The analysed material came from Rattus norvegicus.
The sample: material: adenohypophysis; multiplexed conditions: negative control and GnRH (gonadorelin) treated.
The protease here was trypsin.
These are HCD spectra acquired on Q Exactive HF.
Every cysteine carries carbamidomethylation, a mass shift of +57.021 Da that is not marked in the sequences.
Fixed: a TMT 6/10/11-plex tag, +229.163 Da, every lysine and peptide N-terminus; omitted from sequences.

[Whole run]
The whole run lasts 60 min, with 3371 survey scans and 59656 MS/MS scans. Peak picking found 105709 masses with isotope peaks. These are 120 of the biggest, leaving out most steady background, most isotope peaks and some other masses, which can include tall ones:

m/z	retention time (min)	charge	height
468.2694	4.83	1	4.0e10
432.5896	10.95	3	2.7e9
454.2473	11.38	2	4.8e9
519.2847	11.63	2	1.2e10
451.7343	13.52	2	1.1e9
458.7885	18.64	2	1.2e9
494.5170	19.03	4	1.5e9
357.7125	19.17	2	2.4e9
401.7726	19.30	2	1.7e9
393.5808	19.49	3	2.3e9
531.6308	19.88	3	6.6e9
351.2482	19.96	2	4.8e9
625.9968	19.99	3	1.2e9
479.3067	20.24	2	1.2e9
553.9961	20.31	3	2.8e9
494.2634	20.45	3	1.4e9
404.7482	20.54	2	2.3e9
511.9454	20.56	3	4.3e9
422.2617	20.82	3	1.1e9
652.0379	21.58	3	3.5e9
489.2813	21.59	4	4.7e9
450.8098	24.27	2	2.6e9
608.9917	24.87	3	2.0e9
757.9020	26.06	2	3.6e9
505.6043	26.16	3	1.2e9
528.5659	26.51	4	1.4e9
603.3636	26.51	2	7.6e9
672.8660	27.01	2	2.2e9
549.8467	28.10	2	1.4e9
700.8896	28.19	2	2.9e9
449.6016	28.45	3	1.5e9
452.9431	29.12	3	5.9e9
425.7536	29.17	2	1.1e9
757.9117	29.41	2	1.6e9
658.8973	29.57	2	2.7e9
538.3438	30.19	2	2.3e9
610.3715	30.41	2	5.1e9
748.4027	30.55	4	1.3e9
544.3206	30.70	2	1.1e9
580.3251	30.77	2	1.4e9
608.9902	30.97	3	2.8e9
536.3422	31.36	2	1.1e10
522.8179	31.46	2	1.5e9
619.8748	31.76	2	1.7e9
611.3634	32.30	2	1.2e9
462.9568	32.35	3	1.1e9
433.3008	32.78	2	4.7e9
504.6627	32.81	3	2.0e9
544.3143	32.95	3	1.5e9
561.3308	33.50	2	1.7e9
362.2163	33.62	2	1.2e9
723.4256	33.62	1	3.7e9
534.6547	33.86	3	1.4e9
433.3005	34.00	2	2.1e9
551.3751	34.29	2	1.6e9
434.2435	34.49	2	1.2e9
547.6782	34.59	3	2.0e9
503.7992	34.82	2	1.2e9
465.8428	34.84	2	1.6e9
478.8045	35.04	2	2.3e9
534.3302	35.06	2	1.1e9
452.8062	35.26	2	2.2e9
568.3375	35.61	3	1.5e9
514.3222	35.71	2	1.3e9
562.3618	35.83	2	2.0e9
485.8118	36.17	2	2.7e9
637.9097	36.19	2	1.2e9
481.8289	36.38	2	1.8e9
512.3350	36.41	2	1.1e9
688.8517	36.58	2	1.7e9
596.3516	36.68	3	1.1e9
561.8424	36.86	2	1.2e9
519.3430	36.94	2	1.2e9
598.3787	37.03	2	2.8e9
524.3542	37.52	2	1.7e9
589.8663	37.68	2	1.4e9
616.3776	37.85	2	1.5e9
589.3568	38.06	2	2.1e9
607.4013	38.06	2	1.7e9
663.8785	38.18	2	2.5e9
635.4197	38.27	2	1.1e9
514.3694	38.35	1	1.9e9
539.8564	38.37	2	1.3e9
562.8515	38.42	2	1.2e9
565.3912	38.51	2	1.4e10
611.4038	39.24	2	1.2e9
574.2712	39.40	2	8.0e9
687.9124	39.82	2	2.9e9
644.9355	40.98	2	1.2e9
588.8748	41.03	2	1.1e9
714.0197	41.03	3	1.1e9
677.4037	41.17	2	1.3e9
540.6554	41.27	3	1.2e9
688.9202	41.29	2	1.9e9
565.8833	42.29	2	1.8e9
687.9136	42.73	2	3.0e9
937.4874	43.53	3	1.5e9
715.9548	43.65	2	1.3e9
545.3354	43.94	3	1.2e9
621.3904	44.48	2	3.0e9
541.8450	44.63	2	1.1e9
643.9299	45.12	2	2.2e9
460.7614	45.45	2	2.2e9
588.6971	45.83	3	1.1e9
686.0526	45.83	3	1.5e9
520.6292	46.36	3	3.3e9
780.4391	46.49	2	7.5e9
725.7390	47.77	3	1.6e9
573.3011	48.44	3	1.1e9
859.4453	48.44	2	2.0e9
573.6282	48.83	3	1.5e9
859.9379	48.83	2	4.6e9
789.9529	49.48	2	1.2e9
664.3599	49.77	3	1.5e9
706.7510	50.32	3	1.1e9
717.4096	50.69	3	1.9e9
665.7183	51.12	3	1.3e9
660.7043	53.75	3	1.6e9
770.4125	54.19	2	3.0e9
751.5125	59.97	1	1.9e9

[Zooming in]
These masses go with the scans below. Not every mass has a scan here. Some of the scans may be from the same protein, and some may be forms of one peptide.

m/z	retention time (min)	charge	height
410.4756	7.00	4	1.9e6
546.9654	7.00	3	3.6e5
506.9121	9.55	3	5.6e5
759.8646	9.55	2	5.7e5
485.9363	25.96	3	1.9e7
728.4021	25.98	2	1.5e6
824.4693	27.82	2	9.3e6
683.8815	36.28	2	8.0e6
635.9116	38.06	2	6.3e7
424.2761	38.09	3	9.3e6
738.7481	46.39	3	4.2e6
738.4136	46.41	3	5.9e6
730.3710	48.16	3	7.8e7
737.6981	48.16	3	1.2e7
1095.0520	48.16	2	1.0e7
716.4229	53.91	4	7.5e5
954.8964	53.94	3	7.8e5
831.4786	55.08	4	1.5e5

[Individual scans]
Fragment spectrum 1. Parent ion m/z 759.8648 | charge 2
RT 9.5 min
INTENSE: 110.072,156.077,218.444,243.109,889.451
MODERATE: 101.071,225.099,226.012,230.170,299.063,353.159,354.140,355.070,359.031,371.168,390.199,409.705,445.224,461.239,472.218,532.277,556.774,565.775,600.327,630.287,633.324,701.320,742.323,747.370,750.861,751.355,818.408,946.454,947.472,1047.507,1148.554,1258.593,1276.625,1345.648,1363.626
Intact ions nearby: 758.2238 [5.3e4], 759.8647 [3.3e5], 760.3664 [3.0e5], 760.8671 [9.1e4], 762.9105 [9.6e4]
Identified fragments: 156.077: y1 +H, 243.109: y2 +S, 371.168: y3 +Q, 472.218: y4 +T, 630.287: y6 +GT, 701.320: y7 +A, 390.199: b1 +C, 461.239: b2 +A, 532.277: b3 +A, 633.324: b4 +T, 747.370: b5 +N, 818.408: b6 +A, 889.451: b7 +A, 946.454: b8 +G, 1047.507: b9 +T, 1148.554: b10 +T, 1276.625: b11 +Q, 1363.626: b12 +S, 225.099: y2-H2O, 353.159: y3-H2O, 354.140: y3-NH3, 1258.593: b11-H2O, 1345.648: b12-H2O, 750.861: p-H2O^2, 751.355: p-NH3^2, 101.071: imm(Q), 110.072: imm(H), 230.170: tag ion
Putative peptide: CAATNAAGTTQSH - 0.99
Protein: Heparan sulfate proteoglycan 2 (Hspg2, F1LTJ5)

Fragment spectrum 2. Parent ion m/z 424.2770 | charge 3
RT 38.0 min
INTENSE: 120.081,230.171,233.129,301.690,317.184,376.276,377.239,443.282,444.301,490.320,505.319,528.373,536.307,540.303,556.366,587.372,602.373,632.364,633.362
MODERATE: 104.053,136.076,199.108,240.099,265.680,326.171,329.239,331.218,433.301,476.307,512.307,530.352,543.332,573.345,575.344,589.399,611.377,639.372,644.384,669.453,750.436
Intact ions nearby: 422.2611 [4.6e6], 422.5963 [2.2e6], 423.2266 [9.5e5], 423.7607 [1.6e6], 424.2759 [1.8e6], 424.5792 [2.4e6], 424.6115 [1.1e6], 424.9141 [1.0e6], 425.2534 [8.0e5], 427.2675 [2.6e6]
Identified fragments: 376.276: y1 +K, 505.319: y2 +E, 602.373: y3 +P, 301.690: y3^2, 329.239: b1 +V, 443.282: b3 +GG, 556.366: b4 +I, 669.453: b5 +L, 528.373: a4, 230.171: tag ion
Putative peptide: VGGILPEK - 0.99
Protein: Heparan sulfate proteoglycan 2 (Hspg2, F1LTJ5)

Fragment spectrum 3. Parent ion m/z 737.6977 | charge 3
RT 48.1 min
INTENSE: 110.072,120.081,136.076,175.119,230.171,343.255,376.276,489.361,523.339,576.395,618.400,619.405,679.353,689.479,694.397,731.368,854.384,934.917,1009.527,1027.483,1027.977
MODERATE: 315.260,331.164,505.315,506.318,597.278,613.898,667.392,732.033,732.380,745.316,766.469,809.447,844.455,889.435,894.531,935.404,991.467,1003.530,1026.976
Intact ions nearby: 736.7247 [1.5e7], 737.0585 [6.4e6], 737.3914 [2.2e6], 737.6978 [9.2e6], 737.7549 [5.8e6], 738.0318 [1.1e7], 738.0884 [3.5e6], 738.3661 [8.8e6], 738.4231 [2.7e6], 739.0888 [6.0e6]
Identified fragments: 175.119: y1 +R, 597.278: y4 +YVC, 854.384: y7 +AGE, 934.917: y16^2, 343.255: b1 +L, 506.318: b2 +Y, 619.405: b3 +I, 766.469: b4 +F, 894.531: b5 +Q, 315.260: a1, 120.081: imm(F), 136.076: imm(Y), 230.171: tag ion
Putative peptide: LYIFQASPADAGEYVCR with a sodium ion in place of a proton (+21.982 Da); the site is not settled - 0.90
Protein: Heparan sulfate proteoglycan 2 (Hspg2, F1LTJ5)

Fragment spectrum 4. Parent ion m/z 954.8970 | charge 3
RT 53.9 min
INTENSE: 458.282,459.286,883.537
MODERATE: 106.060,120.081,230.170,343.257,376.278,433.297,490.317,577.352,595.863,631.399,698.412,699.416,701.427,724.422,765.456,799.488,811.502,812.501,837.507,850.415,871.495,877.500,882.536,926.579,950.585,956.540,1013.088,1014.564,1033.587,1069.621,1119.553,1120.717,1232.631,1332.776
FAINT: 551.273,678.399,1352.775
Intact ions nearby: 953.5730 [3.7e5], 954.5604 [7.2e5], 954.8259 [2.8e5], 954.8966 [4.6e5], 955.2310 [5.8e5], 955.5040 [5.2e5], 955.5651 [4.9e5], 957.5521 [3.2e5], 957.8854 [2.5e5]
Identified fragments: 376.278: y1 +K, 433.297: y2 +G, 490.317: y3 +G, 577.352: y4 +S, 724.422: y5 +F, 837.507: y6 +L, 950.585: y7 +L, 1332.776: y11, 343.257: b1 +L, 458.282: b2 +D, 595.863: b6^2, 765.456: b9^2 +PLE, 871.495: b11^2 +PD, 956.540: b13^2 +GI, 1013.088: b14^2 +L, 1069.621: b15^2 +L, 120.081: imm(F), 230.170: tag ion
Putative peptide: LDVEFKPLEPDGILLFSGGK via the M+1 peak - 0.99
Protein: Heparan sulfate proteoglycan 2 (Hspg2, F1LTJ5)

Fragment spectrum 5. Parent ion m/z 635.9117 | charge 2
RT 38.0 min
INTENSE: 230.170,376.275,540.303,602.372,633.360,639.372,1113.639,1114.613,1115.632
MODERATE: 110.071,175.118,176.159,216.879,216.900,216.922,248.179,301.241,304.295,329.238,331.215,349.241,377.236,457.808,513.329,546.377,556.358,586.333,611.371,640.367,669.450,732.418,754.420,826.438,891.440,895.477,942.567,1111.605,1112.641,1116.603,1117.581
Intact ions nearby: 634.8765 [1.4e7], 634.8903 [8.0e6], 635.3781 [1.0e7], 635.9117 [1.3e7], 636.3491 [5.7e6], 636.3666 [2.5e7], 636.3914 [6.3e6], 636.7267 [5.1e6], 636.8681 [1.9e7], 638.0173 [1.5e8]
The same neutral mass as scan 2, at another charge and at about the same time. Recurring here: scan 2's b1, b4, b5, y1 and y3.
Identified fragments: 376.275: y1 +K, 602.372: y3 +PE, 329.238: b1 +V, 556.358: b4 +GGI, 669.450: b5 +L, 301.241: a1, 230.170: tag ion
Putative peptide: VGGILPEK - 0.98
Protein: Heparan sulfate proteoglycan 2 (Hspg2, F1LTJ5)

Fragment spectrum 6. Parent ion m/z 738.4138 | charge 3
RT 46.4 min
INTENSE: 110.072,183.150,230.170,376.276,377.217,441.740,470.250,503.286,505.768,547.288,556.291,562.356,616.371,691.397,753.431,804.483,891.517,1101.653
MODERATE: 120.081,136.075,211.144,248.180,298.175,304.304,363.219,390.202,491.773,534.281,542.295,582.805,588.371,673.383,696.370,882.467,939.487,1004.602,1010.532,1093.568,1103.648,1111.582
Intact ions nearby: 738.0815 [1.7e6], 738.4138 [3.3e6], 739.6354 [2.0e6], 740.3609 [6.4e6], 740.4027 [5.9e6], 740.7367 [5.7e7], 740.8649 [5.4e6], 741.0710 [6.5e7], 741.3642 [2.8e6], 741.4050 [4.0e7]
Identified fragments: 376.276: y1 +K, 562.356: y2 +W, 691.397: y3 +E, 804.483: y4 +L, 891.517: y5 +S, 1004.602: y6 +I, 1101.653: y7 +P, 390.202: b1 +C, 503.286: b2 +L, 616.371: b3 +I, 753.431: b4 +H, 377.217: b4^2, 882.467: b5 +E, 441.740: b5^2, 939.487: b6 +G, 470.250: b6^2, 1010.532: b7 +A, 505.768: b7^2, 1111.582: b8 +T, 556.291: b8^2, 673.383: y3-H2O, 1093.568: b8-H2O, 547.288: b8-H2O^2, 588.371: a3, 183.150: internal-PI-CO, 211.144: internal-PI, 298.175: internal-PIS, 110.072: imm(H), 230.170: tag ion
Putative peptide: CLIHEGATPISLEWK via the M+1 peak - 0.99
Protein: Heparan sulfate proteoglycan 2 (Hspg2, F1LTJ5)

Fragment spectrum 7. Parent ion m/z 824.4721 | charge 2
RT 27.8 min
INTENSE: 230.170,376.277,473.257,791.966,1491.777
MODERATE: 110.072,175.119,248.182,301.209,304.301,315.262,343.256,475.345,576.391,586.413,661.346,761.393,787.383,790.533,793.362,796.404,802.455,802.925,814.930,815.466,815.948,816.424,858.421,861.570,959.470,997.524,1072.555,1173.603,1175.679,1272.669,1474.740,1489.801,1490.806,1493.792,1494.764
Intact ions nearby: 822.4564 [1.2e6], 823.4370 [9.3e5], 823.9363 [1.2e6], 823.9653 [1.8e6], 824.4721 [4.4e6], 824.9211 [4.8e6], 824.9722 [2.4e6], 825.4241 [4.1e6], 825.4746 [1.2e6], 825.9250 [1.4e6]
Identified fragments: 376.277: y1 +K, 475.345: y2 +V, 576.391: y3 +T, 790.533: y5 +TI, 861.570: y6 +A, 1175.679: y9 +GQE, 301.209: b1 +A, 473.257: b3 +GN(+0.98), 787.383: b6 +GQE, 858.421: b7 +A, 959.470: b8 +T, 1072.555: b9 +I, 1173.603: b10 +T, 1272.669: b11 +V, 815.466: p-H2O^2, 815.948: p-NH3^2, 230.170: tag ion
Putative peptide: AGN(+0.98)GQEATITVK - 0.98
Protein: Heparan sulfate proteoglycan 2 (Hspg2, F1LTJ5)

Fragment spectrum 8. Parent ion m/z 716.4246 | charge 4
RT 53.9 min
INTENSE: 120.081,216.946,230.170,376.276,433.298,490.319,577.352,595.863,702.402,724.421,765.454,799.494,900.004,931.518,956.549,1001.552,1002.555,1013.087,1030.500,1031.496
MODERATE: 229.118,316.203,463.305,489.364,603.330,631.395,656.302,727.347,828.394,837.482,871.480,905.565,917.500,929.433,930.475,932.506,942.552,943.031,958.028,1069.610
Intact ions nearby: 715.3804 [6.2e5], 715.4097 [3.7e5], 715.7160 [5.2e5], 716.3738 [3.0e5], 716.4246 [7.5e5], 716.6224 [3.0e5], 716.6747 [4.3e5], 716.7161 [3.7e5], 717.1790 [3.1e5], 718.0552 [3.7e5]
Identified fragments: 376.276: y1 +K, 433.298: y2 +G, 490.319: y3 +G, 577.352: y4 +S, 724.421: y5 +F, 595.863: b6^2, 765.454: b9^2 +PLE, 900.004: b12^2 +PDG, 956.549: b13^2 +I, 1013.087: b14^2 +L, 229.118: internal-VE, 120.081: imm(F), 230.170: tag ion
Putative peptide: LDVEFKPLEPDGILLFSGGK via the M+1 peak - 0.99
Protein: Heparan sulfate proteoglycan 2 (Hspg2, F1LTJ5)

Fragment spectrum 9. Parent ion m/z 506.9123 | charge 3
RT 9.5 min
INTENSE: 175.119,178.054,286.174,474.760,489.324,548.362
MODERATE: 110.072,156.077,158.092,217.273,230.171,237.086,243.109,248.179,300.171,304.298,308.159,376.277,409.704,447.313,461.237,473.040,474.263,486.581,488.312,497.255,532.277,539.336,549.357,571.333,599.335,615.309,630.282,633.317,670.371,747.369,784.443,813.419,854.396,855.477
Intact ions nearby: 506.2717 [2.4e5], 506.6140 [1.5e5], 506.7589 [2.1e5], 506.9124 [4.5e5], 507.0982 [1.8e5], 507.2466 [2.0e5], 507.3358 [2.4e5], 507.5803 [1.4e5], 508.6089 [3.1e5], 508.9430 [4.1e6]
Same neutral mass as scan 1, in a different charge state and at about the same time. The peaks in common include scan 1's b2, b3, b4, b5, y1, y2 and y6.
Identified fragments: 156.077: y1 +H, 243.109: y2 +S, 630.282: y6, 461.237: b2 +CA, 532.277: b3 +A, 633.317: b4 +T, 747.369: b5 +N, 615.309: b4-H2O, 110.072: imm(H), 230.171: tag ion
Putative peptide: CAATNAAGTTQSH - 0.99
Protein: Heparan sulfate proteoglycan 2 (Hspg2, F1LTJ5)

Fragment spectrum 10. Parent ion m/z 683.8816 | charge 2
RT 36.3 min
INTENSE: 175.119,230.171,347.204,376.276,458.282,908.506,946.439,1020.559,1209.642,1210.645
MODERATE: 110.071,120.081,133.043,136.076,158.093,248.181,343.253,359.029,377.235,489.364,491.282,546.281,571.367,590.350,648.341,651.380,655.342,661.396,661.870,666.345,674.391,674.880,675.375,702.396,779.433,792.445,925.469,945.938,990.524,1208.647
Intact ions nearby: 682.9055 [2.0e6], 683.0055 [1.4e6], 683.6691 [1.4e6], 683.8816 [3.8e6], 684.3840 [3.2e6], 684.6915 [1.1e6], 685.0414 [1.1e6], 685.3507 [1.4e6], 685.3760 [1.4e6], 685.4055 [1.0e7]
Identified fragments: 175.119: y1 +R, 347.204: y3 +TA, 990.524: y9, 377.235: b1 +F, 491.282: b2 +N, 590.350: b3 +V, 792.445: b5 +TT, 1020.559: b7 +ID, 158.093: y1-NH3, 674.880: p-H2O^2, 120.081: imm(F), 230.171: tag ion
Putative peptide: FNVTTIDTAR - 0.99
Protein: Chloride intracellular channel protein 2 (Clic2, Q5M883)

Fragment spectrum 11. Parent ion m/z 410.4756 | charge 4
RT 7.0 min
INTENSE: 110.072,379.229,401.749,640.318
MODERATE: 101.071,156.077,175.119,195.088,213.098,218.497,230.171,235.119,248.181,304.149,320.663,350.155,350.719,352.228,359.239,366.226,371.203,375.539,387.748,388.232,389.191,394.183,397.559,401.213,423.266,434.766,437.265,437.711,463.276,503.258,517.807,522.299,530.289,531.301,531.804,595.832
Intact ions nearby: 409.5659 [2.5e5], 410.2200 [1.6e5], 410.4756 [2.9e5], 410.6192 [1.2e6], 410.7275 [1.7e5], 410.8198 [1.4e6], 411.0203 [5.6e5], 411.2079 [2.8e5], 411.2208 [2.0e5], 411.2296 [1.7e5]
Identified fragments: 156.077: y1 +H, 213.098: y2 +G, 350.155: y3 +H, 350.719: b5^2, 434.766: b7^2 +PA, 463.276: b8^2 +G, 531.804: b9^2 +H, 595.832: b10^2 +Q, 397.559: b10^3, 195.088: y2-H2O, 394.183: internal-AGHQ, 101.071: imm(Q), 110.072: imm(H), 230.171: tag ion
Putative peptide: RGGSLPAGHQVHGH - 0.99
Protein: Heparan sulfate proteoglycan 2 (Hspg2, F1LTJ5)

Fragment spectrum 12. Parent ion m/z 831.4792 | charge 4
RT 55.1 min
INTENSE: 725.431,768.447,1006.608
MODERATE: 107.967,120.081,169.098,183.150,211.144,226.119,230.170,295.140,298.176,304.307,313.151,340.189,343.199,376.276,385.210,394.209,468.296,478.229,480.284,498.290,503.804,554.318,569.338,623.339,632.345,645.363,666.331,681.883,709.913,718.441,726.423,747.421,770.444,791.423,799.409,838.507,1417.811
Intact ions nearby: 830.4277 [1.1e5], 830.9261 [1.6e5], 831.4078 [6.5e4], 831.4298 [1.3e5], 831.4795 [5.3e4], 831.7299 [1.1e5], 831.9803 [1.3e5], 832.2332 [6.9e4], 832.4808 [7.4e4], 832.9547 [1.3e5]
Identified fragments: 468.296: y4, 569.338: y5 +T, 725.431: y7 +GV, 838.507: y8 +L, 1006.608: y10 +PA, 503.804: y10^2, 1417.811: y15, 768.447: b6, 554.318: b4-H2O, 169.098: internal-PA, 183.150: internal-PL-CO, 211.144: internal-PL, 226.119: internal-PAG, 298.176: internal-VTP, 313.151: internal-PAGS, 340.189: internal-PLE, 623.339: internal-PVPLES, 230.170: tag ion
Putative peptide: VEGGPVPLESSVLVAIEPAGSVPALGVTPPVR - 0.60
Protein: Heparan sulfate proteoglycan 2 (Hspg2, F1LTJ5), if the peptide is right

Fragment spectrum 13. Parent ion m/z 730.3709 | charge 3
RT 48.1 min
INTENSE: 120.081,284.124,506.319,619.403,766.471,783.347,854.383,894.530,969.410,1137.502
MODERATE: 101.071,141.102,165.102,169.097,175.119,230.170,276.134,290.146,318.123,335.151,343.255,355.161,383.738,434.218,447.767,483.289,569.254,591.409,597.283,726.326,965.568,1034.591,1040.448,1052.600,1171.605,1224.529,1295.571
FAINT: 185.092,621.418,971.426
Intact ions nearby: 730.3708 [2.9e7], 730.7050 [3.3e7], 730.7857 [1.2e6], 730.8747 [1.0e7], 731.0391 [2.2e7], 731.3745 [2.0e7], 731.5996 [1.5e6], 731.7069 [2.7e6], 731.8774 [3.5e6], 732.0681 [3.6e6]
Relative to scan 3, the neutral mass is about 21.98 Da lighter. Shared peaks include that scan's b1, b2, b3, b4, b5, y1, y4 and y7.
Identified fragments: 175.119: y1 +R, 335.151: y2 +C, 434.218: y3 +V, 597.283: y4 +Y, 726.326: y5 +E, 783.347: y6 +G, 854.383: y7 +A, 969.410: y8 +D, 1040.448: y9 +A, 1137.502: y10 +P, 569.254: y10^2, 1224.529: y11 +S, 1295.571: y12 +A, 343.255: b1 +L, 506.319: b2 +Y, 619.403: b3 +I, 766.471: b4 +F, 894.530: b5 +Q, 965.568: b6 +A, 1052.600: b7 +S, 318.123: y2-NH3, 1034.591: b7-H2O, 591.409: a3, 141.102: internal-PA-CO, 169.097: internal-PA, 185.092: internal-SP, 276.134: internal-FQ, 284.124: internal-PAD, 355.161: internal-PADA, 101.071: imm(Q), 120.081: imm(F), 230.170: tag ion
Putative peptide: LYIFQASPADAGEYVCR - 0.99
Protein: Heparan sulfate proteoglycan 2 (Hspg2, F1LTJ5)

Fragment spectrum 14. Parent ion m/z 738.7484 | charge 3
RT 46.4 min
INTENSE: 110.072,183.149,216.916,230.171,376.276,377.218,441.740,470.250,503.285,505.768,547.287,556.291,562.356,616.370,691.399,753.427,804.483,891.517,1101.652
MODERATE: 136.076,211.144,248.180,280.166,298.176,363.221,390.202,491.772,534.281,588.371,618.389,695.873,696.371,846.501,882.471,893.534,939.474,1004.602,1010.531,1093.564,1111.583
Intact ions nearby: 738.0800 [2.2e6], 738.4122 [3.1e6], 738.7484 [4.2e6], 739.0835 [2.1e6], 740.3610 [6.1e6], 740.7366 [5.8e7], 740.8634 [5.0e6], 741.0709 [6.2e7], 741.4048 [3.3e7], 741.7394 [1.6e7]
Identified fragments: 376.276: y1 +K, 562.356: y2 +W, 691.399: y3 +E, 804.483: y4 +L, 891.517: y5 +S, 1004.602: y6 +I, 1101.652: y7 +P, 390.202: b1 +C, 503.285: b2 +L, 616.370: b3 +I, 753.427: b4 +H, 377.218: b4^2, 882.471: b5 +E, 441.740: b5^2, 470.250: b6^2 +G, 1010.531: b7 +A, 505.768: b7^2, 1111.583: b8 +T, 556.291: b8^2, 1093.564: b8-H2O, 547.287: b8-H2O^2, 695.873: b11-H2O^2, 588.371: a3, 183.149: internal-PI-CO, 211.144: internal-PI, 280.166: internal-PIS-H2O, 298.176: internal-PIS, 110.072: imm(H), 230.171: tag ion, 696.371: b11-H2O^2 isotope
Putative peptide: CLIHEGATPISLEWK via the M+2 peak - 0.99
Protein: Heparan sulfate proteoglycan 2 (Hspg2, F1LTJ5)

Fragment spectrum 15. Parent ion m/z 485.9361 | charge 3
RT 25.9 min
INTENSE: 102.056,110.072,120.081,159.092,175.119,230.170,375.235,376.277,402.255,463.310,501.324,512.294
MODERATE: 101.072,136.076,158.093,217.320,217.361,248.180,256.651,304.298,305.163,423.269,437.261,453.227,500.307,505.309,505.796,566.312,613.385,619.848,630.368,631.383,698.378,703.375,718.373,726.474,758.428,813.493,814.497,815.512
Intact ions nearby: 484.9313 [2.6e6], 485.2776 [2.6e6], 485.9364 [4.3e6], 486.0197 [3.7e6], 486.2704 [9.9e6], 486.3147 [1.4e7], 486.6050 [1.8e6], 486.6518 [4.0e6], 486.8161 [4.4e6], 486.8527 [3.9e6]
Identified fragments: 175.119: y1 +R, 375.235: y3 +SL, 512.294: y4 +H, 256.651: y4^2, 698.378: y5 +W, 402.255: b2 +TA, 501.324: b3 +V, 630.368: b4 +E, 758.428: b5 +Q, 158.093: y1-NH3, 101.072: imm(Q), 102.056: imm(E), 110.072: imm(H), 159.092: imm(W), 230.170: tag ion
Putative peptide: TAVEQWHSLR - 0.99
Protein: Synaptotagmin-17 (Syt17, Q62807)

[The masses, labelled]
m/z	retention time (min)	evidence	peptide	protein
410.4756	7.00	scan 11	RGGSLPAGHQVHGH	Hspg2
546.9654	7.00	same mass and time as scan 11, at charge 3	RGGSLPAGHQVHGH	Hspg2
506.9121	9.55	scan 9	CAATNAAGTTQSH	Hspg2
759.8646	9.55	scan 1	CAATNAAGTTQSH	Hspg2
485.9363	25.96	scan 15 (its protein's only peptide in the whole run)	TAVEQWHSLR	Syt17 (rests on one peptide)
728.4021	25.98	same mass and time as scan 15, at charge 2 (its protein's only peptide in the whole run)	TAVEQWHSLR	Syt17 (rests on one peptide)
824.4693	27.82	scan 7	AGN(+0.98)GQEATITVK	Hspg2
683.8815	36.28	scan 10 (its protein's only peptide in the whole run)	FNVTTIDTAR	Clic2 (rests on one peptide)
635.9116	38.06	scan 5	VGGILPEK	Hspg2
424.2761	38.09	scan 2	VGGILPEK	Hspg2
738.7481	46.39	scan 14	CLIHEGATPISLEWK via the M+2 peak	Hspg2
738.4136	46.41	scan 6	CLIHEGATPISLEWK via the M+1 peak	Hspg2
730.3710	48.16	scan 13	LYIFQASPADAGEYVCR	Hspg2
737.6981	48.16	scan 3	LYIFQASPADAGEYVCR plus a sodium ion in place of a proton (+21.982 Da), site not determined	Hspg2
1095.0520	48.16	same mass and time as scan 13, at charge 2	LYIFQASPADAGEYVCR	Hspg2
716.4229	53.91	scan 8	LDVEFKPLEPDGILLFSGGK via the M+1 peak	Hspg2
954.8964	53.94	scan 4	LDVEFKPLEPDGILLFSGGK via the M+1 peak	Hspg2
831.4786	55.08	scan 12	VEGGPVPLESSVLVAIEPAGSVPALGVTPPVR (uncertain)	Hspg2, if the peptide is right

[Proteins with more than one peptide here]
- Scans 1, 2, 3, 4, 5, 6, 7, 8, 9, 11, 13 and 14: 7 peptides of Heparan sulfate proteoglycan 2 (Hspg2, F1LTJ5). These scans cover residues 2312-2340, 2876-2889, 3056-3070, 3347-3354, 3567-3579 and 3971-3990 of its 4408 residues. Scan 12 may belong here too.